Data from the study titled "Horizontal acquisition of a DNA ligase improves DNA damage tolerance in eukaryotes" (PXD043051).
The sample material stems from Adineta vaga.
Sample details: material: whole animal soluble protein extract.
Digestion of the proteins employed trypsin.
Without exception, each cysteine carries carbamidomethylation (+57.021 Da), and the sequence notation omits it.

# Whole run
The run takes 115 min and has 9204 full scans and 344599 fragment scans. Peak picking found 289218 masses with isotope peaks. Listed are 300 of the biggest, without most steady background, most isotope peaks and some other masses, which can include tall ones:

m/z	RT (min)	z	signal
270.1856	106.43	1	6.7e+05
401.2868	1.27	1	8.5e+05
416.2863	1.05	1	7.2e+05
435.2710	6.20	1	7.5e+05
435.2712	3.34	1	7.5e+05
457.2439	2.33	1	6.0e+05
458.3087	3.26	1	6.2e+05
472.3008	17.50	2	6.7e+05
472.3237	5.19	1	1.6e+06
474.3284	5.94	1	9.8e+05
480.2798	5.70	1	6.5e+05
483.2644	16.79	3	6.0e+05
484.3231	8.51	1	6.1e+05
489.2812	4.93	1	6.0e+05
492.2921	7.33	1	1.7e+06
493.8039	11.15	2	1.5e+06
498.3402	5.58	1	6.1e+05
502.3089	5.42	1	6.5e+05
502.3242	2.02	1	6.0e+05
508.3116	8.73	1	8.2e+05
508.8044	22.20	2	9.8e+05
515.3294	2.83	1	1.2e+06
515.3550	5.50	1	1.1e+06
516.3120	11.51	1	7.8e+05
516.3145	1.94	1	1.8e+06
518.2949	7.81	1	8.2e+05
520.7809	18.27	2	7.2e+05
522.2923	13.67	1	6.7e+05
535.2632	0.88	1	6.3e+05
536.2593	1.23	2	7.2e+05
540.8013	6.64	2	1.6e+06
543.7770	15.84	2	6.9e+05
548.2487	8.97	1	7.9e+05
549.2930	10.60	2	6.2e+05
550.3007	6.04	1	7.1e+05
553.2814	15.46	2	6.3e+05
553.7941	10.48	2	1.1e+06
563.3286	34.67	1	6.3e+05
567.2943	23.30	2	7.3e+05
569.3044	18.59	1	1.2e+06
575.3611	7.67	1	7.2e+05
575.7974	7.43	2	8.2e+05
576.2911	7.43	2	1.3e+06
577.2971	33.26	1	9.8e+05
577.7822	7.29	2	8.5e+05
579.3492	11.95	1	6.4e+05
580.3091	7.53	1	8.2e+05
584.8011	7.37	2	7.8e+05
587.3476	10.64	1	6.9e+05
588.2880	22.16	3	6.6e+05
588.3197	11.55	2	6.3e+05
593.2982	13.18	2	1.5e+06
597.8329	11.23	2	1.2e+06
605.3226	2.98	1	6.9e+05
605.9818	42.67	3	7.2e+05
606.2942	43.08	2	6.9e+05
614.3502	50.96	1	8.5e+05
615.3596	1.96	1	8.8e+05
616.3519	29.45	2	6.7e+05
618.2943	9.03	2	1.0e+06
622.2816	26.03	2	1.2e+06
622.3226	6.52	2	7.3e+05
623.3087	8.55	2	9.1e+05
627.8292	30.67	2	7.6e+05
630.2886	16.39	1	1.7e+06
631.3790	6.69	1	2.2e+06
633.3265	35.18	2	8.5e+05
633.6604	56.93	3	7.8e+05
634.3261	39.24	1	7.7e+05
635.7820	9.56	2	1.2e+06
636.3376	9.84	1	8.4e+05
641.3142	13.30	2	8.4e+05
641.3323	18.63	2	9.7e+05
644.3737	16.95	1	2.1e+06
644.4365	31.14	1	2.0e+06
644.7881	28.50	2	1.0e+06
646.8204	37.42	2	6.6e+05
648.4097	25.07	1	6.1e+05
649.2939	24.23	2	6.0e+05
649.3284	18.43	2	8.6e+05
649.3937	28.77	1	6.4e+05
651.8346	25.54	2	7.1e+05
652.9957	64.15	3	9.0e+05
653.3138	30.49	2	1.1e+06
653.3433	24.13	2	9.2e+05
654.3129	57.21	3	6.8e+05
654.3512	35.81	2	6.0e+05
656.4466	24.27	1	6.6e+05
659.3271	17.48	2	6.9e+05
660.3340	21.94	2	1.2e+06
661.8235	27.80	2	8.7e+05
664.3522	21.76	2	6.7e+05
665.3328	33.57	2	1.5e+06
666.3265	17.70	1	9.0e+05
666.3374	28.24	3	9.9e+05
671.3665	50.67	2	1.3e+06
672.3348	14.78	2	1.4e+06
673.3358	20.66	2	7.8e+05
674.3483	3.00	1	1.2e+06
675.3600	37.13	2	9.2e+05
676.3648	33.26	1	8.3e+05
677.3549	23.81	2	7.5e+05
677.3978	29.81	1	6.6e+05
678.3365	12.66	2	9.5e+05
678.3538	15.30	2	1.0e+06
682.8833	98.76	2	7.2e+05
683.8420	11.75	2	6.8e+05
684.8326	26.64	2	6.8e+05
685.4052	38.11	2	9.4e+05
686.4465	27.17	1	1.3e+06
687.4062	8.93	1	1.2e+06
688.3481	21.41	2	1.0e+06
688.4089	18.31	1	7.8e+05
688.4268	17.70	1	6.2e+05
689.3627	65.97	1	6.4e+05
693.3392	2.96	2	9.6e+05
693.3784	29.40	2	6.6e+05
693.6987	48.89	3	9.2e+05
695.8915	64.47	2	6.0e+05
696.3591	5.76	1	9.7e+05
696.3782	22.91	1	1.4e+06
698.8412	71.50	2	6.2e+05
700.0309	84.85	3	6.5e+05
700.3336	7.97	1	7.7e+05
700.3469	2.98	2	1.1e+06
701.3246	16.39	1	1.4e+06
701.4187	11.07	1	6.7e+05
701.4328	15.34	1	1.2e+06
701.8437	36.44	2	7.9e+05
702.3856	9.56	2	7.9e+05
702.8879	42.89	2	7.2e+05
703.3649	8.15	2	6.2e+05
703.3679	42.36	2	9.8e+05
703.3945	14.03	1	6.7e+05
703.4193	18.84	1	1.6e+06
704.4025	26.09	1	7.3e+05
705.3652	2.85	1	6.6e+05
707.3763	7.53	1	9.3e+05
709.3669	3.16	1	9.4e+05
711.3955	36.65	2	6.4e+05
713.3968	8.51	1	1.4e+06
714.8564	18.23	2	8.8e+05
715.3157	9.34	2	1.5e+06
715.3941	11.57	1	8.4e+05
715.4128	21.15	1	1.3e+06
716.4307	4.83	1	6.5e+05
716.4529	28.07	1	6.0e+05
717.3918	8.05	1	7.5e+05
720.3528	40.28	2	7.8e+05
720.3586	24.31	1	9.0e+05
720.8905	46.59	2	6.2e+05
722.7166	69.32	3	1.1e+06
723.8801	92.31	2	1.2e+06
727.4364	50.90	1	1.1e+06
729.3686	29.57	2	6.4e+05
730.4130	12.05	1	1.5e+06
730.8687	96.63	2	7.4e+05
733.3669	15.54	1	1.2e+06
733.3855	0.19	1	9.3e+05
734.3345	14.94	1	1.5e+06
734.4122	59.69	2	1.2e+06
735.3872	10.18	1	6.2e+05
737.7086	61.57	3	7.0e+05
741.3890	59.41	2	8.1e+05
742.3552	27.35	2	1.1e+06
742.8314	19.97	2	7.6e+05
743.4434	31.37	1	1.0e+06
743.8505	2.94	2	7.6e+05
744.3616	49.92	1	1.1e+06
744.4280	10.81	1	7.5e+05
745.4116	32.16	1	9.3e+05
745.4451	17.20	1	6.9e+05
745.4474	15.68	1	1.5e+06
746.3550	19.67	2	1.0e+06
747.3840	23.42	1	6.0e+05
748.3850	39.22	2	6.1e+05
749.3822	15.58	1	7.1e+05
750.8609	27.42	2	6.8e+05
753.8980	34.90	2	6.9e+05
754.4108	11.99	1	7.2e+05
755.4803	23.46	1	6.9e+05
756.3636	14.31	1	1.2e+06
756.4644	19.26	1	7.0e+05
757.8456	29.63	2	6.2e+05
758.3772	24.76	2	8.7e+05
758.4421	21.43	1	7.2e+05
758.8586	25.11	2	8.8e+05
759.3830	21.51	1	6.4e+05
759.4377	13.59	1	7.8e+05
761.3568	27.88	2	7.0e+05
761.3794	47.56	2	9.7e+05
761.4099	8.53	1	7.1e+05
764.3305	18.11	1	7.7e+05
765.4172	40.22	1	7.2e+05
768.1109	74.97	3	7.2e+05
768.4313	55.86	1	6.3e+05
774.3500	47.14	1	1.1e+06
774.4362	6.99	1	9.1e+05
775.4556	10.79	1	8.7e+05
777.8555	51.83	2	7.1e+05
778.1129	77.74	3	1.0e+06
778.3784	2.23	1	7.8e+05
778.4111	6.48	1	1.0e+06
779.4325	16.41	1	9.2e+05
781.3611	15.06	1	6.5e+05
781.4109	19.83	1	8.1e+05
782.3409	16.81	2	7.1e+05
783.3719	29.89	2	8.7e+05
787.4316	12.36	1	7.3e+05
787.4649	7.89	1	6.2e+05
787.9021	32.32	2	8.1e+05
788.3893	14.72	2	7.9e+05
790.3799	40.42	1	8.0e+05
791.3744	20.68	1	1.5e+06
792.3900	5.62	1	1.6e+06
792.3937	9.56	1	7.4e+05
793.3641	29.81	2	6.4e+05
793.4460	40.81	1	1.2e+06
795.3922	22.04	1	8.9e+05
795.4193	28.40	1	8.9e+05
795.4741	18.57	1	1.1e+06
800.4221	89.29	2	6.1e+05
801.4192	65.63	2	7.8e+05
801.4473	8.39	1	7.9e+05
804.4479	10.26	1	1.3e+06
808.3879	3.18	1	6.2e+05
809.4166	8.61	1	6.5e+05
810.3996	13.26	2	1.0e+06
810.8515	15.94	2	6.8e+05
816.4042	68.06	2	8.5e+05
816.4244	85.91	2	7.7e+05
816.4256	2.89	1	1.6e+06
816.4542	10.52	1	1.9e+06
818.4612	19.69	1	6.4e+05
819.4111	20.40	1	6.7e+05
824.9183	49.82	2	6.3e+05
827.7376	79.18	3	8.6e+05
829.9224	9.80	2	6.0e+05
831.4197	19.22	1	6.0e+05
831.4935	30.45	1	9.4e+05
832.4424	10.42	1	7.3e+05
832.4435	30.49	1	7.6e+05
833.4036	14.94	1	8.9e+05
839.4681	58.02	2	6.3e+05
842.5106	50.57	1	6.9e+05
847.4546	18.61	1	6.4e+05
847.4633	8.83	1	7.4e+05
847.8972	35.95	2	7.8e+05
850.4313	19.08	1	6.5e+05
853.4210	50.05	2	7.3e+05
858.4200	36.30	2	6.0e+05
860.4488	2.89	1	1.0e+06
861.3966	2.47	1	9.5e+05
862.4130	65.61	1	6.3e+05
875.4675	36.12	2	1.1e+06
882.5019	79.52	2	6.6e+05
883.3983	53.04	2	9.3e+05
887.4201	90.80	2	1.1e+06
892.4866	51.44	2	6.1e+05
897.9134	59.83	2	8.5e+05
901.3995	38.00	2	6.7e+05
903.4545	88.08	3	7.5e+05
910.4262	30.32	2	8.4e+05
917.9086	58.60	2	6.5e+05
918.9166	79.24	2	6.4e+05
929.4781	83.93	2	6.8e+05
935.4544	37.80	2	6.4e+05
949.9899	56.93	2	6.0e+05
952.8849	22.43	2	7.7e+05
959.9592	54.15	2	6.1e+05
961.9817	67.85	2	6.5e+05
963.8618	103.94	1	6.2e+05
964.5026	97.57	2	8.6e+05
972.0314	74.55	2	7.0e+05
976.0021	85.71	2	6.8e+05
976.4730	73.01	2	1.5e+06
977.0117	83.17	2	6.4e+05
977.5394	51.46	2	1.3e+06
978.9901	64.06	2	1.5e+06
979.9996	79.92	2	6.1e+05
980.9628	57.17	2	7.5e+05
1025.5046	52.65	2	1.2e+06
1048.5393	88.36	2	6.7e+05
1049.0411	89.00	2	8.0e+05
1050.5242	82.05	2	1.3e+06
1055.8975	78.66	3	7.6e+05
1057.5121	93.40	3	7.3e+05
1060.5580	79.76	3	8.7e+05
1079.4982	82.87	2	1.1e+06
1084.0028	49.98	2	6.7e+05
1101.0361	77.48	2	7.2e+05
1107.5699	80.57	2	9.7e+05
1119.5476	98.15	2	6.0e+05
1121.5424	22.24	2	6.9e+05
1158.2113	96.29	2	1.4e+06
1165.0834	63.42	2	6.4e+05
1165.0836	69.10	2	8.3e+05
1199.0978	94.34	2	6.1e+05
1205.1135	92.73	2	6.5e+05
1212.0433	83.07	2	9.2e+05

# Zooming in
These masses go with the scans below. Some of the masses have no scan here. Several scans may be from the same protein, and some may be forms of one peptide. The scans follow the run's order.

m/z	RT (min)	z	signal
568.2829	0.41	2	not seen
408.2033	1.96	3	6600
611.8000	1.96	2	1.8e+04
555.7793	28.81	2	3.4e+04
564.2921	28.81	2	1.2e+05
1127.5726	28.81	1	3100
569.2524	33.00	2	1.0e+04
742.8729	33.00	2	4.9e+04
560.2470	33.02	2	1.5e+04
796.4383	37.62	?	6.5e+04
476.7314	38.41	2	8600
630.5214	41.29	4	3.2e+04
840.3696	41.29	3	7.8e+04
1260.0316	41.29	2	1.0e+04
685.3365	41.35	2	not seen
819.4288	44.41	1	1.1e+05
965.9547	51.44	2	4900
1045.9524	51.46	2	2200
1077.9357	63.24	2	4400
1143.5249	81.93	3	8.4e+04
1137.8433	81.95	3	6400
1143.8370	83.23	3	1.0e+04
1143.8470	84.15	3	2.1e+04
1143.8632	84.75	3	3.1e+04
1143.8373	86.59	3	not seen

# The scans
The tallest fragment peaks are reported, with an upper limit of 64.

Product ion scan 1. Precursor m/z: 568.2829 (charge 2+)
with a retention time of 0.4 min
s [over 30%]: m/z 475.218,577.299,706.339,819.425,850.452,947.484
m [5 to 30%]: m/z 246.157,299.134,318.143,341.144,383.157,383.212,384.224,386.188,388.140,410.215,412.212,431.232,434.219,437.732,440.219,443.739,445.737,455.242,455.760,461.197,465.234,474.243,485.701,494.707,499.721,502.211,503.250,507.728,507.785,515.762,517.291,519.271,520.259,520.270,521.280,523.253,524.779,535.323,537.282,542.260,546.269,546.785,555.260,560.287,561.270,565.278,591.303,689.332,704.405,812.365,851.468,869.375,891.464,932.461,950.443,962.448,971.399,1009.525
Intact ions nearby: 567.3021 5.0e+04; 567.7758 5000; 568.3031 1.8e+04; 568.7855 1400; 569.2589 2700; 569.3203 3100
Possible identities:
1. STGALEGHHAR (0.99)
From: Uncharacterized protein (EDS130_LOCUS7282, A0A813WA04, Adineta ricciae)
Fragment annotation: 246.157: y2; 299.134: b4-18; 383.212: y3; 410.215: y7(2+); 412.212: b5-18; 445.737: y8(2+); 465.234: y9-18(2+); 474.243: y9(2+); 503.250: y4-17; 515.762: y10-18(2+); 520.270: y4; 577.299: y5; 706.339: y6; 819.425: y7; 947.484: y9

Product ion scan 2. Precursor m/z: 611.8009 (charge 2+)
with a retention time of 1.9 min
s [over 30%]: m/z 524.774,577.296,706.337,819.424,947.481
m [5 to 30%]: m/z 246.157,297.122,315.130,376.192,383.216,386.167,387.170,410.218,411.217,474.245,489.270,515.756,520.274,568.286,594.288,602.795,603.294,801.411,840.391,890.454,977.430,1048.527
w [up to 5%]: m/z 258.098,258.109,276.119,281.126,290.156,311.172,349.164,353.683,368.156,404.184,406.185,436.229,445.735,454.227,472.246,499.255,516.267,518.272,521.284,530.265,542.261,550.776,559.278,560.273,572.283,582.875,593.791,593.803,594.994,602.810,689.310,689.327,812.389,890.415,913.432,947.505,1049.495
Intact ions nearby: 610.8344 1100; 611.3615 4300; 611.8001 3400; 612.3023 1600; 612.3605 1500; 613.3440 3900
Against scan 1, this peptide measures about 87.04 Da heavier. Recurring here: that scan's y4, y5, y6, y7, y7(2+), y8(2+), y9 and y9(2+).
Possible identities:
1. SSTGALEGHHAR (0.99)
From: Uncharacterized protein (EDS130_LOCUS7282, A0A813WA04, Adineta ricciae)
Fragment annotation: 246.157: y2; 258.109: b3-18; 276.119: b3; 315.130: b4-18; 383.216: y3; 386.167: b5-18; 404.184: b5; 410.218: y7(2+); 445.735: y8(2+); 474.245: y9(2+); 499.255: b6-18; 515.756: y10-18(2+); 520.274: y4; 524.774: y10(2+); 559.278: y11-18(2+); 560.273: y5-17; 568.286: y11(2+); 577.296: y5; 602.795: parent-18(2+); 603.294: parent-17(2+); 689.310: y6-17; 706.337: y6; 801.411: y7-18; 812.389: a9; 819.424: y7; 840.391: b9; 890.454: y8; 947.481: y9; 977.430: b10; 1048.527: y10

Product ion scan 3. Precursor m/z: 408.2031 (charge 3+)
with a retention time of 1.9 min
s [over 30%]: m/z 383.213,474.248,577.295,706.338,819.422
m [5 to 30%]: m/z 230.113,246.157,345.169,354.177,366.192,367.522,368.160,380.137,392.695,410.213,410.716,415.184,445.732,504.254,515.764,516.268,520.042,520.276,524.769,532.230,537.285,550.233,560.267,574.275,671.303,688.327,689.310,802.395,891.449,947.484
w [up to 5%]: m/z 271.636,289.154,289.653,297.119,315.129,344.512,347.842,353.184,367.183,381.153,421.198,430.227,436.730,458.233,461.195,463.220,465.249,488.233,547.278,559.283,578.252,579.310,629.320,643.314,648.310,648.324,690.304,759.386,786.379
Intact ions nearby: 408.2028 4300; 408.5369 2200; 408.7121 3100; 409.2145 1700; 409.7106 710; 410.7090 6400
The same neutral mass as scan 2, in a different charge state and at about the same time. The peaks in common include scan 2's y5, y6, y7, y7(2+), y8(2+), y9, y9(2+) and y10(2+).
Possible identities:
1. SSTGALEGHHAR (0.99)
From: Uncharacterized protein (EDS130_LOCUS7282, A0A813WA04, Adineta ricciae)
Fragment annotation: 230.113: TGA internal; 246.157: y2; 289.154: y5(2+); 315.129: b4-18; 366.192: y3-17; 383.213: y3; 410.213: y7(2+); 410.716: y7(2+) iso1; 436.730: y8-18(2+); 445.732: y8(2+); 474.248: y9(2+); 515.764: y10-18(2+); 520.276: y4; 524.769: y10(2+); 559.283: y11-18(2+); 560.267: y5-17; 577.295: y5; 688.327: y6-18; 689.310: y6-17; 706.338: y6; 802.395: y7-17; 819.422: y7; 947.484: y9

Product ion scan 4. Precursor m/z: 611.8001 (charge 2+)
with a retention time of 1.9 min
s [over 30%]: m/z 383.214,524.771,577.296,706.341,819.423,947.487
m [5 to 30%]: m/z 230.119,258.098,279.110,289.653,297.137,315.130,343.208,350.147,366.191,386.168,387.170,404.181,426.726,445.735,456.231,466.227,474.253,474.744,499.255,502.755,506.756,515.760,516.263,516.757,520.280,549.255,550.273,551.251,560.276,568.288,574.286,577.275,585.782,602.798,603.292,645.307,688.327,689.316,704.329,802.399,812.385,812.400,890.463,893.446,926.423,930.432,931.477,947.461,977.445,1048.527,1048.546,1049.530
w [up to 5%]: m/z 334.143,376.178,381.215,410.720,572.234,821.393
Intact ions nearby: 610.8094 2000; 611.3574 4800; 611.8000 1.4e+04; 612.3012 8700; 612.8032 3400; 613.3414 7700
Same precursor as scan 2 and at about the same time. Shared peaks include scan 2's y7, y8, y8(2+), y9, y9(2+), y10, y10(2+) and y11(2+).
Possible identities:
1. SSTGALEGHHAR (0.99)
From: Uncharacterized protein (EDS130_LOCUS7282, A0A813WA04, Adineta ricciae)
Fragment annotation: 315.130: b4-18; 366.191: y3-17; 383.214: y3; 386.168: b5-18; 404.181: b5; 445.735: y8(2+); 474.253: y9(2+); 499.255: b6-18; 515.760: y10-18(2+); 516.263: y10-17(2+); 520.280: y4; 524.771: y10(2+); 560.276: y5-17; 568.288: y11(2+); 577.296: y5; 602.798: parent-18(2+); 603.292: parent-17(2+); 688.327: y6-18; 689.316: y6-17; 706.341: y6; 802.399: y7-17; 819.423: y7; 890.463: y8; 947.487: y9; 977.445: b10; 1048.527: y10

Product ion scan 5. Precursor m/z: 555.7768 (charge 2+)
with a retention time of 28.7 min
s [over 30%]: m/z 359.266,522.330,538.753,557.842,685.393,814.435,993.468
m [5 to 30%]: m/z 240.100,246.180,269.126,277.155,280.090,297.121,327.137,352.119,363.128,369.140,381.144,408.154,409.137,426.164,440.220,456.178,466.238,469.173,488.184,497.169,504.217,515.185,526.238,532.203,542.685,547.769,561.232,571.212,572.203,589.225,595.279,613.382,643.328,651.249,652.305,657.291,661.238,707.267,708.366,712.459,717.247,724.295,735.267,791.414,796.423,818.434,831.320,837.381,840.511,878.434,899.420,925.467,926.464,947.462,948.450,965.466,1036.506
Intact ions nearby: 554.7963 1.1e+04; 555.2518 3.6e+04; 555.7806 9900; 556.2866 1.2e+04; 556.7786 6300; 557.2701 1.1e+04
Possible identities:
1. GQQ(-17.03)EYYIVK (0.40)
2. GQ(-17.03)QEYYIVK (0.30)
The peaks do not settle the modification site.
From: Uncharacterized protein (EDS130_LOCUS7282, A0A813WA04, Adineta ricciae), if the peptide is right
Fragment annotation (top candidate): 246.180: y2; 269.126: a3; 280.090: b3-17; 297.121: b3; 359.266: y3; 369.140: QQ(-17.03)E internal; 408.154: b4-18; 409.137: b4-17; 426.164: b4; 440.220: YYI internal; 456.178: EYY internal; 522.330: y4; 532.203: QQ(-17.03)EY internal; 561.232: a5; 571.212: b5-18; 572.203: b5-17; 589.225: b5; 685.393: y5; 735.267: b6-17; 796.423: y6-18; 814.435: y6; 925.467: y7; 1036.506: y8-17

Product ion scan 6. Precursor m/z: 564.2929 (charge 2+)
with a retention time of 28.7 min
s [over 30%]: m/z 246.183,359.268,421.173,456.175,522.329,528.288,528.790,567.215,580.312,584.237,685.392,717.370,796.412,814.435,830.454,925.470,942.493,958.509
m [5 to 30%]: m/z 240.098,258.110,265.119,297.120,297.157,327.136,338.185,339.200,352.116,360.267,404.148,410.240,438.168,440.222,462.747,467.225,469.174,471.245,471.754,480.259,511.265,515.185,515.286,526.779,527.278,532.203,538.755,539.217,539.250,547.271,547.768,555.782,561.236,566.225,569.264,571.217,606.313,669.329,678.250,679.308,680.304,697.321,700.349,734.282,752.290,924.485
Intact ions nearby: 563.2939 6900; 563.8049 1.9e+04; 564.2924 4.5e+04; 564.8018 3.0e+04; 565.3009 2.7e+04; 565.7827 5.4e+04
Possible identities:
1. GQQEYYIVK (0.99)
From: Uncharacterized protein (EDS130_LOCUS7282, A0A813WA04, Adineta ricciae)
Fragment annotation: 246.183: y2; 297.120: b3-17; 359.268: y3; 421.173: QEY internal; 438.168: EYY-18 internal; 440.222: YYI internal; 456.175: EYY internal; 462.747: y7-18(2+); 471.754: y7(2+); 522.329: y4; 526.779: y8-18(2+); 527.278: y8-18(2+) iso1; 555.782: parent-17(2+); 569.264: EYYI internal; 584.237: QEYY internal; 685.392: y5; 752.290: b6-17; 814.435: y6; 924.485: y7-18; 925.470: y7-17; 942.493: y7

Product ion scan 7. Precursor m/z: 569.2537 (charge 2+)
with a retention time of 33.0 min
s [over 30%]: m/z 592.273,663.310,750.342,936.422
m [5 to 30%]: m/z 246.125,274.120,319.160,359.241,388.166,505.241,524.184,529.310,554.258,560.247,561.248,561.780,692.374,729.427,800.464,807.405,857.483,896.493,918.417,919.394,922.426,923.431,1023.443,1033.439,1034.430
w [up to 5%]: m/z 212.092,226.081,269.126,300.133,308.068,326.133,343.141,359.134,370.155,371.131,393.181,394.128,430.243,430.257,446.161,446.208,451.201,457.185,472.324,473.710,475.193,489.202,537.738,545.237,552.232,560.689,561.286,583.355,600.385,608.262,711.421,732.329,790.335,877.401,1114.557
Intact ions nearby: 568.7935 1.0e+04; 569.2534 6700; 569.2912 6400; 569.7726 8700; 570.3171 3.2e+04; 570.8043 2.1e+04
Possible identities:
1. NSWSASWGDK (0.99)
From: Uncharacterized protein (EDS130_LOCUS7282, A0A813WA04, Adineta ricciae)
Fragment annotation: 246.125: SW-28 internal; 274.120: SW internal; 319.160: y3; 359.134: WGD internal; 370.155: b3-18; 371.131: b3-17; 388.166: b3; 457.185: b4-18; 475.193: b4; 505.241: y4; 560.247: parent-18(2+); 592.273: y5; 663.310: y6; 732.329: y7-18; 750.342: y7; 918.417: y8-18; 919.394: y8-17; 936.422: y8

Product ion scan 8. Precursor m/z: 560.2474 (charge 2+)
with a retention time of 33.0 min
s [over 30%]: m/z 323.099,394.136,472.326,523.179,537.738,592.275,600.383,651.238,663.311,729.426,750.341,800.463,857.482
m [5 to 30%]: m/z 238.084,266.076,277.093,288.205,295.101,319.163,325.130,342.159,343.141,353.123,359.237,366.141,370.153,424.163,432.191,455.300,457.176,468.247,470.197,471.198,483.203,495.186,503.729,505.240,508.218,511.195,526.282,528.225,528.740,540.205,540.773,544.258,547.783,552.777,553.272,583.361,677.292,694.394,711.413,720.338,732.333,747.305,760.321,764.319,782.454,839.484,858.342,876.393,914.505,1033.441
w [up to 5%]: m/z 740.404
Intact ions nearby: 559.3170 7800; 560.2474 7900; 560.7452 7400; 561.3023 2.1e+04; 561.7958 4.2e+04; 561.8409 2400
Against scan 7, the neutral mass is about 18.01 Da lighter. Recurring here: that scan's y3, y4, y5, y6 and y7. Shifted by that mass: that scan's b3 to 370.153, b4 to 457.176.
Possible identities:
1. NS(-18.01)WSASWGDK (0.85)
From: Uncharacterized protein (EDS130_LOCUS7282, A0A813WA04, Adineta ricciae)
Fragment annotation: 319.163: y3; 325.130: S(-18.01)WS-18 internal; 342.159: a3; 343.141: S(-18.01)WS internal; 353.123: b3-17; 370.153: b3; 432.191: WSAS internal; 457.176: b4; 505.240: y4; 511.195: b5-17; 528.225: b5; 592.275: y5; 663.311: y6; 732.333: y7-18; 750.341: y7; 858.342: b8

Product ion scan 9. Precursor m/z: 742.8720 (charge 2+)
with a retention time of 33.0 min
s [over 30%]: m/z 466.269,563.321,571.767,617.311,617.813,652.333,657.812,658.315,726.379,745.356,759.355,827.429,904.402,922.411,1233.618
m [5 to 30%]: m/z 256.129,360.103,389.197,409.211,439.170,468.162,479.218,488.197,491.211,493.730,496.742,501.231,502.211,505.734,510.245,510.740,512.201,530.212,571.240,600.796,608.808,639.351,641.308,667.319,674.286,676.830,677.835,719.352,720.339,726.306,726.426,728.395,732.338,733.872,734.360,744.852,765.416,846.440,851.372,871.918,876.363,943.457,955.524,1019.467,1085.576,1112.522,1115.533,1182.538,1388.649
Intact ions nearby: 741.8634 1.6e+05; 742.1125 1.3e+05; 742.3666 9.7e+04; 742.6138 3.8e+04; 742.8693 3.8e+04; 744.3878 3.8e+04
Possible identities:
1. GLDDEKTYPYVGK (0.50)
2. GIDDEKTYPYVGK (0.50)
The I/L forms fit the peaks equally well.
From: Uncharacterized protein (EDS130_LOCUS7282, A0A813WA04, Adineta ricciae)
Fragment annotation (top candidate): 360.103: DDE internal; 466.269: y4; 488.197: DDEK internal; 501.231: b9-18(2+); 510.245: b9(2+); 512.201: b5-18; 530.212: b5; 563.321: y5; 641.308: b11(2+); 657.812: y11(2+); 658.315: b6; 726.379: y6; 733.872: parent-18(2+); 734.360: parent-17(2+); 759.355: b7; 827.429: y7; 904.402: b8-18; 922.411: b8; 955.524: y8; 1019.467: b9; 1182.538: b10

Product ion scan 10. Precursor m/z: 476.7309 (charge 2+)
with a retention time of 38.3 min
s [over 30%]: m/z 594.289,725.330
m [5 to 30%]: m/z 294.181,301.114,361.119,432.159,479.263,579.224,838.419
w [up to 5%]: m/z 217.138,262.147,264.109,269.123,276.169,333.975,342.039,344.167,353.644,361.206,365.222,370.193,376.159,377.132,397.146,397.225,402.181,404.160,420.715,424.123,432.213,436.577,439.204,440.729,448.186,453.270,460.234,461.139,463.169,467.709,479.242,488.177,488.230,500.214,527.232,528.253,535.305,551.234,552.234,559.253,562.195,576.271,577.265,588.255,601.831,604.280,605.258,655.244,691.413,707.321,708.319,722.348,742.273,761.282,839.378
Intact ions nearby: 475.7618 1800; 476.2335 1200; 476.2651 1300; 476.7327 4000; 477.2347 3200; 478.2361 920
Possible identities:
1. GGLMDNAFK (0.98)
From: Uncharacterized protein (EDS130_LOCUS7282, A0A813WA04, Adineta ricciae)
Fragment annotation: 276.169: y2-18; 294.181: y2; 301.114: DNA internal; 361.119: MDN internal; 365.222: y3; 432.159: MDNA internal; 448.186: DNAF internal; 479.263: y4; 576.271: y5-18; 577.265: y5-17; 588.255: b6; 594.289: y5; 707.321: y6-18; 725.330: y6; 838.419: y7

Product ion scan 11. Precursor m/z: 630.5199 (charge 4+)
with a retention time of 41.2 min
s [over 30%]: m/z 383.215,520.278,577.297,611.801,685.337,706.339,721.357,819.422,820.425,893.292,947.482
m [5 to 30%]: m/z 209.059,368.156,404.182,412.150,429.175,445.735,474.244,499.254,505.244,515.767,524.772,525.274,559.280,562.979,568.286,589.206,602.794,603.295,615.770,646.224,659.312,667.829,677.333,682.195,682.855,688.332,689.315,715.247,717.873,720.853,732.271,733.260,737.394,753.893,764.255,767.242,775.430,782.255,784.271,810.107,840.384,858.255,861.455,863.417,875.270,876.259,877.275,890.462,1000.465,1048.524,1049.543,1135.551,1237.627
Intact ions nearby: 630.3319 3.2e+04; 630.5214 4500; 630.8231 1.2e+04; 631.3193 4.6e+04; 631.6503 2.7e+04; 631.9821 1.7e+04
Relative to scan 3, this peptide measures about 1296.46 Da heavier. The peaks in common include scan 3's y4, y5, y6, y7, y8(2+), y9, y9(2+) and y10(2+).
Possible identities:
1. DQGQCGSCWAFSSTGALEGHHAR (0.99)
From: Uncharacterized protein (EDS130_LOCUS7282, A0A813WA04, Adineta ricciae)
Fragment annotation: 383.215: y3; 412.150: b4-17; 429.175: b4; 445.735: y8(2+); 474.244: y9(2+); 515.767: y10-18(2+); 520.278: y4; 524.772: y10(2+); 559.280: y11-18(2+); 568.286: y11(2+); 577.297: y5; 589.206: b5; 602.794: y12-18(2+); 603.295: y12-17(2+); 611.801: y12(2+); 646.224: b6; 685.337: y13(2+); 688.332: y6-18; 689.315: y6-17; 706.339: y6; 715.247: b7-18; 720.853: y14(2+); 721.357: y14(2+) iso1; 733.260: b7; 819.422: y7; 820.425: y7 iso1; 875.270: b8-18; 876.259: b8-17; 890.462: y8; 893.292: b8; 947.482: y9; 1048.524: y10; 1135.551: y11

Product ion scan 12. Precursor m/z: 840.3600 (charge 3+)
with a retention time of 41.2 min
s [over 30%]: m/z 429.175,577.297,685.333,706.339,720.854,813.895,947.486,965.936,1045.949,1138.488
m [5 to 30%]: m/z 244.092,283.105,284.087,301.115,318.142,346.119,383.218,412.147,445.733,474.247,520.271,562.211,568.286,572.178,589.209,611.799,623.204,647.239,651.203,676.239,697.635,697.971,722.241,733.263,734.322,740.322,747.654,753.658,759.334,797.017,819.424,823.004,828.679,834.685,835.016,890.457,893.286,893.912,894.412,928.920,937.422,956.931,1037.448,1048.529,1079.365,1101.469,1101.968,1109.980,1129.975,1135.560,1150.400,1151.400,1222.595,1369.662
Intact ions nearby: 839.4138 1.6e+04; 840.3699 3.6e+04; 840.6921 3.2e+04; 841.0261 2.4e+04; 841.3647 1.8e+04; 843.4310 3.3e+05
The same neutral mass as scan 11, in a different charge state and at about the same time. Shared peaks include that scan's y9, y9(2+), y10, y11, y11(2+), y12(2+), y13(2+) and y14(2+).
Possible identities:
1. DQGQCGSCWAFSSTGALEGHHAR (0.99)
From: Uncharacterized protein (EDS130_LOCUS7282, A0A813WA04, Adineta ricciae)
Fragment annotation: 244.092: b2; 283.105: b3-18; 284.087: b3-17; 301.115: b3; 346.119: GQC internal; 383.218: y3; 412.147: b4-17; 429.175: b4; 445.733: y8(2+); 474.247: y9(2+); 520.271: y4; 568.286: y11(2+); 572.178: b5-17; 577.297: y5; 589.209: b5; 611.799: y12(2+); 685.333: y13(2+); 706.339: y6; 720.854: y14(2+); 733.263: b7; 740.322: y20(3+); 759.334: y21(3+); 813.895: y15(2+); 819.424: y7; 834.685: parent-17(3+); 835.016: parent-17(3+) iso1; 890.457: y8; 893.286: b8; 893.912: y16(2+); 894.412: y16(2+) iso1; 928.920: y17-17(2+); 937.422: y17(2+); 947.486: y9; 956.931: y18-18(2+); 965.936: y18(2+); 1037.448: y19-17(2+); 1045.949: y19(2+); 1048.529: y10; 1079.365: b9; 1101.469: y20-17(2+); 1101.968: y20-17(2+) iso1; 1109.980: y20(2+); 1129.975: y21-17(2+); 1135.560: y11; 1138.488: y21(2+); 1150.400: b10; 1151.400: b10 iso1; 1222.595: y12; 1369.662: y13

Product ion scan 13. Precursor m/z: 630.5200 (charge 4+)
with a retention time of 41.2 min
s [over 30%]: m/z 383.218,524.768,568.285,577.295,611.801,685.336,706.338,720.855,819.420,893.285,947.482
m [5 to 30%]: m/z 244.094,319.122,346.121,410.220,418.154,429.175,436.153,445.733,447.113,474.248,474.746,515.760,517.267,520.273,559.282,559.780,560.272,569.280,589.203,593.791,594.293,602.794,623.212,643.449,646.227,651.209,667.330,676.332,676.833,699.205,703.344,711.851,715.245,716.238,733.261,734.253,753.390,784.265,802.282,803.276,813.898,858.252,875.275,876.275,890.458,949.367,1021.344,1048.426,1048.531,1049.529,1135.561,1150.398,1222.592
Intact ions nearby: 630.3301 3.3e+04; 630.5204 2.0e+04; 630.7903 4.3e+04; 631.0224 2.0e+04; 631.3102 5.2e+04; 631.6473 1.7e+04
Same precursor as scan 11 and at about the same time. Recurring here: that scan's y9(2+), y10, y10(2+), y11, y11(2+), y12(2+), y13(2+) and y14(2+).
Possible identities:
1. DQGQCGSCWAFSSTGALEGHHAR (0.99)
From: Uncharacterized protein (EDS130_LOCUS7282, A0A813WA04, Adineta ricciae)
Fragment annotation: 244.094: b2; 346.121: GQC internal; 383.218: y3; 410.220: y7(2+); 418.154: CWA internal; 429.175: b4; 445.733: y8(2+); 474.248: y9(2+); 474.746: y9(2+) iso1; 515.760: y10-18(2+); 520.273: y4; 524.768: y10(2+); 559.282: y11-18(2+); 559.780: y11-17(2+); 560.272: y5-17; 568.285: y11(2+); 577.295: y5; 589.203: b5; 602.794: y12-18(2+); 611.801: y12(2+); 646.227: b6; 676.332: y13-18(2+); 676.833: y13-17(2+); 685.336: y13(2+); 706.338: y6; 711.851: y14-18(2+); 715.245: b7-18; 716.238: b7-17; 720.855: y14(2+); 733.261: b7; 813.898: y15(2+); 819.420: y7; 875.275: b8-18; 876.275: b8-17; 890.458: y8; 893.285: b8; 947.482: y9; 1048.531: y10; 1049.529: y10 iso1; 1135.561: y11; 1150.398: b10; 1222.592: y12

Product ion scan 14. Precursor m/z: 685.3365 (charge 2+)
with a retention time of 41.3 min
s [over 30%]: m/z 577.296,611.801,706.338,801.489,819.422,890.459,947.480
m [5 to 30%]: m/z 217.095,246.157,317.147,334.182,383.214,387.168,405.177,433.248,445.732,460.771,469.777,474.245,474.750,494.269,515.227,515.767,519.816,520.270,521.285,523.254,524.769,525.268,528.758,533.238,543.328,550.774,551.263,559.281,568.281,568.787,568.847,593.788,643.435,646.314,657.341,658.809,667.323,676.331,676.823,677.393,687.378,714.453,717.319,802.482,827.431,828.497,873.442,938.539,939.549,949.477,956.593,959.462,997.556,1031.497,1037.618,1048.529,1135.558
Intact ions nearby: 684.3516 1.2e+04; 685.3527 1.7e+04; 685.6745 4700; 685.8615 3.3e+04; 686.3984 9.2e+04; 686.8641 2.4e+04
Against scan 3, this peptide measures about 147.07 Da heavier. Shared peaks include that scan's y4, y5, y6, y7, y8(2+), y9, y9(2+) and y10(2+).
Possible identities:
1. FSSTGALEGHHAR (0.99)
From: Uncharacterized protein (EDS130_LOCUS7282, A0A813WA04, Adineta ricciae)
Fragment annotation: 217.095: b2-18; 246.157: y2; 317.147: STGA internal; 383.214: y3; 405.177: b4-18; 445.732: y8(2+); 474.245: y9(2+); 515.767: y10-18(2+); 520.270: y4; 524.769: y10(2+); 525.268: y10(2+) iso1; 533.238: b6-18; 559.281: y11-18(2+); 568.281: y11(2+); 577.296: y5; 611.801: y12(2+); 646.314: b7-18; 676.331: parent-18(2+); 676.823: parent-17(2+); 706.338: y6; 819.422: y7; 873.442: y8-17; 890.459: y8; 947.480: y9; 1031.497: y10-17; 1048.529: y10; 1135.558: y11

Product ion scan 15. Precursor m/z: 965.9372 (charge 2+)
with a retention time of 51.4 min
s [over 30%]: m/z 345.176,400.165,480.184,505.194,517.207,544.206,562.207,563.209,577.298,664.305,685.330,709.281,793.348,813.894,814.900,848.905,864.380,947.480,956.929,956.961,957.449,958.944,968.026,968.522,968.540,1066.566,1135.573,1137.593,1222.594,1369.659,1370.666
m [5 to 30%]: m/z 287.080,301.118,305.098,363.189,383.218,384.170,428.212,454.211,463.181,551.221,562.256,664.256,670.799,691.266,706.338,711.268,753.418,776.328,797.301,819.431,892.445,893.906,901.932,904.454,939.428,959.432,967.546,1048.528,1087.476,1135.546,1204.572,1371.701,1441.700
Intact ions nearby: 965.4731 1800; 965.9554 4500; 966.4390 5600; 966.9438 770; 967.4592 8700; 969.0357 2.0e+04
Relative to scan 14, the neutral mass is about 561.20 Da heavier. Shared peaks include scan 14's y3, y5, y6, y7, y9, y10 and y11.
Possible identities:
1. GSCWAFSSTGALEGHHAR (0.99)
From: Uncharacterized protein (EDS130_LOCUS7282, A0A813WA04, Adineta ricciae)
Fragment annotation: 287.080: b3-18; 383.218: y3; 544.206: b5-18; 562.207: b5; 577.298: y5; 685.330: y13(2+); 691.266: b6-18; 706.338: y6; 709.281: b6; 813.894: y15(2+); 819.431: y7; 893.906: y16(2+); 947.480: y9; 956.929: parent-18(2+); 1048.528: y10; 1135.573: y11; 1204.572: y12-18; 1222.594: y12; 1369.659: y13

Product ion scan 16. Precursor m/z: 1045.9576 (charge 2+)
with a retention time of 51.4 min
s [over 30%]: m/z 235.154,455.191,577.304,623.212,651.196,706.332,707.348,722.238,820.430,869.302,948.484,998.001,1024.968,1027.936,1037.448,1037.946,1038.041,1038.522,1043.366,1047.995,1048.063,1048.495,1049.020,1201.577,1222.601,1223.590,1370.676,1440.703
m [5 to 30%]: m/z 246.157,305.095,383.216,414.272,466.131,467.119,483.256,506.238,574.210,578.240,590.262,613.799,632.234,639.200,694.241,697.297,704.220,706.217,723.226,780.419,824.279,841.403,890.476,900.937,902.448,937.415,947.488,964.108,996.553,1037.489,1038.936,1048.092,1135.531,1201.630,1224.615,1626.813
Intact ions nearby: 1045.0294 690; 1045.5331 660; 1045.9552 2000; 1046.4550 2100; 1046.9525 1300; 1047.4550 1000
Against scan 15, this peptide measures about 160.04 Da heavier. The two peak together, so the shorter may have broken off the longer in the ion source. Recurring here: that scan's y3, y5, y6, y9 and y12. Moved by the same mass: that scan's b5 to 722.238 (b6 here), b6 to 869.302 (b7 here).
Possible identities:
1. CGSCWAFSSTGALEGHHAR (0.99)
From: Uncharacterized protein (EDS130_LOCUS7282, A0A813WA04, Adineta ricciae)
Fragment annotation: 246.157: y2; 305.095: b3; 383.216: y3; 577.304: y5; 623.212: a5; 651.196: b5; 694.241: a6; 704.220: b6-18; 706.332: y6; 722.238: b6; 869.302: b7; 890.476: y8; 937.415: y17(2+); 947.488: y9; 1037.448: parent-17(2+); 1037.946: parent-17(2+) iso1; 1043.366: b9; 1222.601: y12; 1440.703: y14

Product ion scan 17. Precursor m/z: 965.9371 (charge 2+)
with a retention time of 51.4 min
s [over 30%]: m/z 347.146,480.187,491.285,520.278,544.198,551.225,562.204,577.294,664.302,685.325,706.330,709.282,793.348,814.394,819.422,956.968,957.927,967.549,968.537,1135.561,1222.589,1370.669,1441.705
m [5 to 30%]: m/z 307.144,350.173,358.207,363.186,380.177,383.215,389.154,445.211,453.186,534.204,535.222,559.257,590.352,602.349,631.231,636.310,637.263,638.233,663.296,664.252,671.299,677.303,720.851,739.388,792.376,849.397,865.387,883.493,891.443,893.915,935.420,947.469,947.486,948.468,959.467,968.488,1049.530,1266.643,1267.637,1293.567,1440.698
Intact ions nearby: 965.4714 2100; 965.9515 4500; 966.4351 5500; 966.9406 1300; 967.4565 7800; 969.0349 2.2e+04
Same precursor as scan 15 and at about the same time. Shared peaks include scan 15's y5, y6, y7, y9, y11, y12, y13(2+) and y16(2+).
Possible identities:
1. GSCWAFSSTGALEGHHAR (0.99)
From: Uncharacterized protein (EDS130_LOCUS7282, A0A813WA04, Adineta ricciae)
Fragment annotation: 383.215: y3; 520.278: y4; 544.198: b5-18; 562.204: b5; 577.294: y5; 685.325: y13(2+); 706.330: y6; 709.282: b6; 720.851: y14(2+); 819.422: y7; 893.915: y16(2+); 947.486: y9; 1135.561: y11; 1222.589: y12; 1440.698: y14; 1441.705: y14 iso1

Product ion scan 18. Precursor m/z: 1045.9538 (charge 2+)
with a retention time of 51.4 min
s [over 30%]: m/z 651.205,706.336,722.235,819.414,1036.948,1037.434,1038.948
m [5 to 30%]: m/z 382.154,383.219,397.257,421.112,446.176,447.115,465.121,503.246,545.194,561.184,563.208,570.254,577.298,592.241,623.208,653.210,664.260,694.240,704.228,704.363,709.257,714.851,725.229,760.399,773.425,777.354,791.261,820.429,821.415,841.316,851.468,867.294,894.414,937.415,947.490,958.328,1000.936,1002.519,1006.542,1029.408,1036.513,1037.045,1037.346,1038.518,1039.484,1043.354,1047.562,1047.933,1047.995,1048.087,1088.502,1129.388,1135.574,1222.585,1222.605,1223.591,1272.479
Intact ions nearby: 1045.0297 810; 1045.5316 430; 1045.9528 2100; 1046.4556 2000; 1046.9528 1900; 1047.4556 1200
Same precursor as scan 16 and at about the same time. Recurring here: scan 16's b6, b9, y3, y5, y6, y9, y12 and y17(2+).
Possible identities:
1. CGSCWAFSSTGALEGHHAR (0.99)
From: Uncharacterized protein (EDS130_LOCUS7282, A0A813WA04, Adineta ricciae)
Fragment annotation: 383.219: y3; 447.115: b4-18; 465.121: b4; 503.246: y4-17; 577.298: y5; 623.208: a5; 651.205: b5; 694.240: a6; 704.228: b6-18; 706.336: y6; 722.235: b6; 819.414: y7; 937.415: y17(2+); 947.490: y9; 1036.948: parent-18(2+); 1037.434: parent-17(2+); 1043.354: b9; 1135.574: y11; 1222.585: y12; 1223.591: y12 iso1; 1272.479: b12

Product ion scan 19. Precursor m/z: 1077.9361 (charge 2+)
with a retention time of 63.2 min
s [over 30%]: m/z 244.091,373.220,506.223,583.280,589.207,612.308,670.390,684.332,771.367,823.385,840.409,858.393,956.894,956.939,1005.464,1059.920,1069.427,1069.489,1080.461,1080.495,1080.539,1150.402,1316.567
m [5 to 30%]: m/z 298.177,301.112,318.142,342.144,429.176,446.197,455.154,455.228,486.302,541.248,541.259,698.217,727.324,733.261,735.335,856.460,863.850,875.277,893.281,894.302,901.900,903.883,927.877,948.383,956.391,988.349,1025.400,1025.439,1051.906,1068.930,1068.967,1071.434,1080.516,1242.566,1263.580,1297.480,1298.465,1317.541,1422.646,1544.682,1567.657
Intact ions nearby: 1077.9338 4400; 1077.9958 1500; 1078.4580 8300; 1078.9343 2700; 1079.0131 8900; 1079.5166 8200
Compared with scan 11, the neutral mass is about 364.19 Da lighter. The peaks in common include scan 11's b4, b5, b7 and b8. Moved by the same mass: that scan's y6 to 342.144 (y3 here), y7 to 455.228 (y4 here), y9 to 583.280 (y6 here), y10 to 684.332 (y7 here), y11 to 771.367 (y8 here).
Possible identities:
1. DQGQCGSCWAFSSTGALEGH (0.99)
From: Uncharacterized protein (EDS130_LOCUS7282, A0A813WA04, Adineta ricciae)
Fragment annotation: 244.091: b2; 301.112: b3; 342.144: y3; 429.176: b4; 455.228: y4; 583.280: y6; 589.207: b5; 684.332: y7; 733.261: b7; 771.367: y8; 858.393: y9; 863.850: y16(2+); 875.277: b8-18; 893.281: b8; 927.877: y17(2+); 956.391: y18(2+); 956.894: y18(2+) iso1; 1005.464: y10; 1068.930: parent-18(2+); 1069.427: parent-17(2+); 1150.402: b10; 1297.480: b11

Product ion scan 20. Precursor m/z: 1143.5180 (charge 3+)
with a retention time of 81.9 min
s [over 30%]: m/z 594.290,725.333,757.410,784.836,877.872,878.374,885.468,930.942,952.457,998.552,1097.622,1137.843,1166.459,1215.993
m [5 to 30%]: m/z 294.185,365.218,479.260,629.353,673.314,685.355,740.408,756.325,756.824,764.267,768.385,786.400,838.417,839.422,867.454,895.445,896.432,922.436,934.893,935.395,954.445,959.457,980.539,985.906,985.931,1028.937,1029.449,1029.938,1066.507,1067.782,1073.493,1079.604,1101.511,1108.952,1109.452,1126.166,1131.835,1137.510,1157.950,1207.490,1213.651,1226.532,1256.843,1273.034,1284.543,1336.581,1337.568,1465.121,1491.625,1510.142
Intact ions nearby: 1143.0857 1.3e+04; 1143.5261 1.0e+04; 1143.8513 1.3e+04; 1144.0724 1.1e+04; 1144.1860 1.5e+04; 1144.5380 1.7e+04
Relative to scan 10, the neutral mass is about 2476.08 Da heavier. The peaks in common include scan 10's y2, y3, y4, y5, y6 and y7.
Possible identities:
1. LVSLSEQQLVDCSTNWGNNGCNGGLMDNAFK (0.99)
From: Uncharacterized protein (EDS130_LOCUS7282, A0A813WA04, Adineta ricciae)
Fragment annotation: 294.185: y2; 365.218: y3; 479.260: y4; 594.290: y5; 629.353: b6; 725.333: y6; 756.325: y14(2+); 756.824: y14(2+) iso1; 757.410: b7; 784.836: y15(2+); 838.417: y7; 839.422: y7 iso1; 867.454: b8-18; 877.872: y16(2+); 878.374: y16(2+) iso1; 885.468: b8; 895.445: y8; 934.893: y17(2+); 935.395: y17(2+) iso1; 952.457: y9; 980.539: b9-18; 998.552: b9; 1028.937: y19(2+); 1066.507: y10; 1079.604: b10-18; 1097.622: b10; 1108.952: y20(2+); 1109.452: y20(2+) iso1; 1137.510: parent-18(3+); 1137.843: parent-17(3+); 1157.950: y21-17(2+); 1166.459: y21(2+); 1207.490: y22-17(2+); 1215.993: y22(2+); 1226.532: y11; 1336.581: y24(2+); 1465.121: y26(2+)

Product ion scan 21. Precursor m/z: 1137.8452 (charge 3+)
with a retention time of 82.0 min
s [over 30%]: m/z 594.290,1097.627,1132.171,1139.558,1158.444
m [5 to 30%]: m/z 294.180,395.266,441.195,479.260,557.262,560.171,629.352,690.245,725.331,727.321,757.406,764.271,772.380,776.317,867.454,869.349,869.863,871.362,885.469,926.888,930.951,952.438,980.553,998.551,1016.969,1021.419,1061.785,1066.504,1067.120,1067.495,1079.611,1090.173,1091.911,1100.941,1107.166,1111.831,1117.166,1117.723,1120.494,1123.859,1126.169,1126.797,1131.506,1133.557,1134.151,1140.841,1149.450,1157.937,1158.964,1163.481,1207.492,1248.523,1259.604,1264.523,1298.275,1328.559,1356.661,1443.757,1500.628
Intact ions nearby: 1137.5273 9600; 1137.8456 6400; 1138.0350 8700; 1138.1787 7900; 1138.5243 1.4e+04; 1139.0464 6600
Possible identities:
1. LVSLSEQQLVDCSTNWGN(-17.03)NGCNGGLMDNAFK (0.15)
2. LVSLSEQQLVDCSTNWGNN(-17.03)GCNGGLMDNAFK (0.15)
The peaks do not settle the modification site.
From: Uncharacterized protein (EDS130_LOCUS7282, A0A813WA04, Adineta ricciae), if the peptide is right
Fragment annotation (top candidate): 294.180: y2; 395.266: b4-18; 479.260: y4; 594.290: y5; 629.352: b6; 725.331: y6; 757.406: b7; 776.317: y15(2+); 867.454: b8-18; 869.349: y16(2+); 885.469: b8; 952.438: y9; 980.553: b9-18; 998.551: b9; 1066.504: y10; 1067.120: y29(3+); 1079.611: b10-18; 1091.911: y20-17(2+); 1097.627: b10; 1132.171: parent-17(3+); 1149.450: y21-17(2+); 1157.937: y21(2+); 1158.444: y21(2+) iso1; 1207.492: y22(2+)

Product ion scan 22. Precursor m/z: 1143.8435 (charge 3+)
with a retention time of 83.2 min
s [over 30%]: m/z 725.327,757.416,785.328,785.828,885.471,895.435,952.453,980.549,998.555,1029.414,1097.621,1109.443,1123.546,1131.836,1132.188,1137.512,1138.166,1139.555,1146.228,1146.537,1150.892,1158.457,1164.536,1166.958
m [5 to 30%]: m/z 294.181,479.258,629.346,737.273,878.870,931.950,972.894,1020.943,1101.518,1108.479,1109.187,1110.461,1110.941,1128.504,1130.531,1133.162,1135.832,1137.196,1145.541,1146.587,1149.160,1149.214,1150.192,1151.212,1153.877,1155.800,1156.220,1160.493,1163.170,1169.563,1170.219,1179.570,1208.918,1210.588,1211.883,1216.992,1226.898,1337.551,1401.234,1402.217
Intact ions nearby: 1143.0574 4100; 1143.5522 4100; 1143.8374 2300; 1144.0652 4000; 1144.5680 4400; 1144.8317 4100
Possible identities:
1. LVSLSEQQLVDCSTNWGNNGCN(+0.98)GGLMDNAFK (0.45)
2. LVSLSEQQLVDCSTNWGNN(+0.98)GCNGGLMDNAFK (0.25)
3. LVSLSEQQLVDCSTNWGN(+0.98)NGCNGGLMDNAFK (0.10)
4. LVSLSEQQLVDCSTN(+0.98)WGNNGCNGGLMDNAFK (0.05)
The peaks do not settle the modification site.
From: Uncharacterized protein (EDS130_LOCUS7282, A0A813WA04, Adineta ricciae)
Fragment annotation (top candidate): 294.181: y2; 479.258: y4; 629.346: b6; 725.327: y6; 757.416: b7; 785.328: y15(2+); 785.828: y15(2+) iso1; 885.471: b8; 895.435: y8; 952.453: y9; 980.549: b9-18; 998.555: b9; 1029.414: y19(2+); 1097.621: b10; 1109.443: y20(2+); 1138.166: parent-17(3+); 1158.457: y21-17(2+); 1166.958: y21(2+)

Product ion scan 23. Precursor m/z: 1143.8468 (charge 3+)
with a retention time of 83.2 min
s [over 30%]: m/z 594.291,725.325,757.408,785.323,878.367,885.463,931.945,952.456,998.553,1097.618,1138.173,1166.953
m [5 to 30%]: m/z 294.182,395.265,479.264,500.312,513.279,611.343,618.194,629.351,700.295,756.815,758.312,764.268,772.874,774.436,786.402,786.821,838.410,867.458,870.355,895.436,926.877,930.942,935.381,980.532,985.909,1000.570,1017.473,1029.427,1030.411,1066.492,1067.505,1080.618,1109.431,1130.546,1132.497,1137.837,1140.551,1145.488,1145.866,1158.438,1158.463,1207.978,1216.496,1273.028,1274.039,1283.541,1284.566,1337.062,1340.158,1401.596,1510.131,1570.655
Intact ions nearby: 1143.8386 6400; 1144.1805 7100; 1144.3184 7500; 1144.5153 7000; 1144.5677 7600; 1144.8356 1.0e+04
Against scan 20, this peptide measures about 0.99 Da heavier. Shared peaks include that scan's y2, y4, y5, y6, y7, y8, y9 and y10. Moved by the same mass, divided by the ion's charge: scan 20's y14(2+) to 756.815, y15(2+) to 785.323, y16(2+) to 878.367, y17(2+) to 935.381, y19(2+) to 1029.427.
Possible identities:
1. LVSLSEQQLVDCSTNWGNN(+0.98)GCNGGLMDNAFK (0.80)
2. LVSLSEQQLVDCSTNWGN(+0.98)NGCNGGLMDNAFK (0.15)
The peaks do not settle the modification site.
From: Uncharacterized protein (EDS130_LOCUS7282, A0A813WA04, Adineta ricciae)
Fragment annotation (top candidate): 294.182: y2; 395.265: b4-18; 479.264: y4; 500.312: b5; 594.291: y5; 611.343: b6-18; 629.351: b6; 725.325: y6; 756.815: y14(2+); 757.408: b7; 785.323: y15(2+); 838.410: y7; 867.458: b8-18; 878.367: y16(2+); 885.463: b8; 895.436: y8; 926.877: y17-17(2+); 935.381: y17(2+); 952.456: y9; 980.532: b9-18; 985.909: y18(2+); 998.553: b9; 1029.427: y19(2+); 1066.492: y10; 1097.618: b10; 1109.431: y20(2+); 1137.837: parent-18(3+); 1138.173: parent-17(3+); 1158.438: y21-17(2+); 1166.953: y21(2+); 1207.978: y22-17(2+); 1216.496: y22(2+); 1273.028: y23(2+); 1283.541: y12; 1337.062: y24(2+)

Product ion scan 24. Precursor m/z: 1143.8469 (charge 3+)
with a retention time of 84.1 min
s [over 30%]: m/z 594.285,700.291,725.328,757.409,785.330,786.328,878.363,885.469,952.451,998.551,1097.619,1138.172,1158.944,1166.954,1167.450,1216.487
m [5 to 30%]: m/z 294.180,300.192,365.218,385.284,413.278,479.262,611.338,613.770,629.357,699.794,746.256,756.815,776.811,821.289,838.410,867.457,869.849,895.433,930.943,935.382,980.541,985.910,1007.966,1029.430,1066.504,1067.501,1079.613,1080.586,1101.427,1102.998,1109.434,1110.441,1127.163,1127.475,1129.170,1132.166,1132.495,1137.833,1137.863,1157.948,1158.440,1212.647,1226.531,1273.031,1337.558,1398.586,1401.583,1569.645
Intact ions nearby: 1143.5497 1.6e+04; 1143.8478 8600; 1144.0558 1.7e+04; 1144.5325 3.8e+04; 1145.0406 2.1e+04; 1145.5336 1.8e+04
Against scan 20, the neutral mass is about 0.99 Da heavier. Recurring here: scan 20's y4, y5, y6, y7, y8, y9, y10 and y11. Moved by the same mass, divided by the ion's charge: that scan's y14(2+) to 756.815, y15(2+) to 785.330, y16(2+) to 878.363, y17(2+) to 935.382, y19(2+) to 1029.430.
Possible identities:
1. LVSLSEQQLVDCSTNWGNN(+0.98)GCNGGLMDNAFK (0.90)
From: Uncharacterized protein (EDS130_LOCUS7282, A0A813WA04, Adineta ricciae)
Fragment annotation: 294.180: y2; 300.192: b3; 365.218: y3; 385.284: a4; 413.278: b4; 479.262: y4; 594.285: y5; 611.338: b6-18; 613.770: y11(2+); 629.357: b6; 699.794: y13(2+); 700.291: y13(2+) iso1; 725.328: y6; 756.815: y14(2+); 757.409: b7; 776.811: y15-17(2+); 785.330: y15(2+); 838.410: y7; 867.457: b8-18; 869.849: y16-17(2+); 878.363: y16(2+); 885.469: b8; 895.433: y8; 935.382: y17(2+); 952.451: y9; 980.541: b9-18; 985.910: y18(2+); 998.551: b9; 1029.430: y19(2+); 1066.504: y10; 1067.501: y10 iso1; 1079.613: b10-18; 1080.586: b10-17; 1097.619: b10; 1109.434: y20(2+); 1137.833: parent-18(3+); 1138.172: parent-17(3+); 1157.948: y21-18(2+); 1158.440: y21-17(2+); 1158.944: y21-17(2+) iso1; 1166.954: y21(2+); 1167.450: y21(2+) iso1; 1212.647: b11; 1216.487: y22(2+); 1226.531: y11; 1273.031: y23(2+); 1398.586: y13; 1569.645: y15

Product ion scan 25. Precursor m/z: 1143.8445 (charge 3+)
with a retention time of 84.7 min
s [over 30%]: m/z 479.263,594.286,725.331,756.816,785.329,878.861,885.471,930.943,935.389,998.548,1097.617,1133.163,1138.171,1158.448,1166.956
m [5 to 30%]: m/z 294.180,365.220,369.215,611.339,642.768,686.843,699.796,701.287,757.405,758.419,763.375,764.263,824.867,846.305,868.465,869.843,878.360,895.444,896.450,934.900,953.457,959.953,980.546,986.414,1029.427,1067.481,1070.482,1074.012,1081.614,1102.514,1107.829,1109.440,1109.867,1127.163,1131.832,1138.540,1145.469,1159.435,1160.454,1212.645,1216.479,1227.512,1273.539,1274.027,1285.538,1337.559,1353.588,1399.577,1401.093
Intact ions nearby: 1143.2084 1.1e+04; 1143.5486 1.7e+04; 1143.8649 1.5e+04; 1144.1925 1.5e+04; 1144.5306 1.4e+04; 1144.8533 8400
Same precursor as scan 24. A modification may sit on another residue here, which would move the fragments between the two sites. Recurring here: that scan's y14(2+), y15(2+), y16(2+), y17(2+), y19(2+), y20(2+), y21(2+) and y22(2+).
Possible identities:
1. LVSLSEQQLVDCSTNWGNNGCN(+0.98)GGLMDNAFK (0.95)
From: Uncharacterized protein (EDS130_LOCUS7282, A0A813WA04, Adineta ricciae)
Fragment annotation: 294.180: y2; 365.220: y3; 479.263: y4; 594.286: y5; 611.339: b6-18; 642.768: y12(2+); 699.796: y13(2+); 725.331: y6; 756.816: y14(2+); 757.405: b7; 785.329: y15(2+); 869.843: y16-17(2+); 878.360: y16(2+); 878.861: y16(2+) iso1; 885.471: b8; 895.444: y8; 896.450: y8 iso1; 935.389: y17(2+); 980.546: b9-18; 998.548: b9; 1029.427: y19(2+); 1067.481: y10; 1097.617: b10; 1109.440: y20(2+); 1138.171: parent-17(3+); 1158.448: y21-17(2+); 1166.956: y21(2+); 1212.645: b11; 1216.479: y22(2+); 1227.512: y11; 1401.093: y25(2+)

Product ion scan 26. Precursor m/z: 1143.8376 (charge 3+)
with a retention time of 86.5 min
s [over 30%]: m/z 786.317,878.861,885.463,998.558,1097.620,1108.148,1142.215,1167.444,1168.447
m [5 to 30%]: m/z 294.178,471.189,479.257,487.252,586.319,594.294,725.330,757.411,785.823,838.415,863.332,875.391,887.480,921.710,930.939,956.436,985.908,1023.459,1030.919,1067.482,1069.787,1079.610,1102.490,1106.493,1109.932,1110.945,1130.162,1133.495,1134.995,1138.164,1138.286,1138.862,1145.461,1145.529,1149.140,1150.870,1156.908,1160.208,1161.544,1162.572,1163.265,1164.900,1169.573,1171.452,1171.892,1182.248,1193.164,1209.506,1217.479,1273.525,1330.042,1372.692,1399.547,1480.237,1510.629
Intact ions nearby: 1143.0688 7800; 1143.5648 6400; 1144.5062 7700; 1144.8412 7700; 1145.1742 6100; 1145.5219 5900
The same precursor as scan 25, but 2 min later. Recurring here: scan 25's b8, b9, b10, y2, y4, y5, y6 and y10.
Possible identities:
1. LVSLSEQQLVDCSTNWGNNGCN(+0.98)GGLMDNAFK (0.80)
From: Uncharacterized protein (EDS130_LOCUS7282, A0A813WA04, Adineta ricciae), if the peptide is right
Fragment annotation: 294.178: y2; 479.257: y4; 594.294: y5; 725.330: y6; 757.411: b7; 838.415: y7; 885.463: b8; 985.908: y18(2+); 998.558: b9; 1067.482: y10; 1079.610: b10-18; 1097.620: b10; 1138.164: parent-17(3+); 1209.506: y11-18; 1372.692: b12

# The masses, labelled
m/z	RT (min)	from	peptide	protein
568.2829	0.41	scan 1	STGALEGHHAR	Uncharacterized protein (A0A813WA04)
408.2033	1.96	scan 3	SSTGALEGHHAR	Uncharacterized protein (A0A813WA04)
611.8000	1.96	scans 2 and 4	SSTGALEGHHAR	Uncharacterized protein (A0A813WA04)
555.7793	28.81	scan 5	GQQ(-17.03)EYYIVK (only a guess)	Uncharacterized protein (A0A813WA04), if the peptide is right
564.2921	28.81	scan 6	GQQEYYIVK	Uncharacterized protein (A0A813WA04)
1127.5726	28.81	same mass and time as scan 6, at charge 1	GQQEYYIVK	Uncharacterized protein (A0A813WA04)
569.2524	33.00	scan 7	NSWSASWGDK	Uncharacterized protein (A0A813WA04)
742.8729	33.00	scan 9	GLDDEKTYPYVGK (I or L uncertain)	Uncharacterized protein (A0A813WA04)
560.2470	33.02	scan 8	NS(-18.01)WSASWGDK	Uncharacterized protein (A0A813WA04)
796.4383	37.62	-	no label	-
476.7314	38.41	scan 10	GGLMDNAFK	Uncharacterized protein (A0A813WA04)
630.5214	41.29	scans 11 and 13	DQGQCGSCWAFSSTGALEGHHAR	Uncharacterized protein (A0A813WA04)
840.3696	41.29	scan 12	DQGQCGSCWAFSSTGALEGHHAR	Uncharacterized protein (A0A813WA04)
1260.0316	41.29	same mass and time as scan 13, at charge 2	DQGQCGSCWAFSSTGALEGHHAR	Uncharacterized protein (A0A813WA04)
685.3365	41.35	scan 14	FSSTGALEGHHAR	Uncharacterized protein (A0A813WA04)
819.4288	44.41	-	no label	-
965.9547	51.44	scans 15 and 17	GSCWAFSSTGALEGHHAR	Uncharacterized protein (A0A813WA04)
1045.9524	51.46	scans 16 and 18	CGSCWAFSSTGALEGHHAR	Uncharacterized protein (A0A813WA04)
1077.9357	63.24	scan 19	DQGQCGSCWAFSSTGALEGH	Uncharacterized protein (A0A813WA04)
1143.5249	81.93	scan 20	LVSLSEQQLVDCSTNWGNNGCNGGLMDNAFK	Uncharacterized protein (A0A813WA04)
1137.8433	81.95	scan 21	LVSLSEQQLVDCSTNWGN(-17.03)NGCNGGLMDNAFK (only a guess)	Uncharacterized protein (A0A813WA04), if the peptide is right
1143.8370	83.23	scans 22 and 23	LVSLSEQQLVDCSTNWGNN(+0.98)GCNGGLMDNAFK (site uncertain)	Uncharacterized protein (A0A813WA04)
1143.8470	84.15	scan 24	LVSLSEQQLVDCSTNWGNN(+0.98)GCNGGLMDNAFK	Uncharacterized protein (A0A813WA04)
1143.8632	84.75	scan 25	LVSLSEQQLVDCSTNWGNNGCN(+0.98)GGLMDNAFK	Uncharacterized protein (A0A813WA04)
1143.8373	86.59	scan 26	LVSLSEQQLVDCSTNWGNNGCN(+0.98)GGLMDNAFK (uncertain)	Uncharacterized protein (A0A813WA04), if the peptide is right

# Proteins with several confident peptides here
- Scans 1, 2, 3, 4, 6, 7, 8, 9, 10, 11, 12, 13, 14, 15, 16, 17, 18, 19, 20, 22, 23, 24 and 25: 12 peptides of Uncharacterized protein (EDS130_LOCUS7282, A0A813WA04, Adineta ricciae). These scans cover residues 194-216, 221-251, 258-270 and 362-380 of its 415 residues. Scans 5, 21 and 26 may belong here too.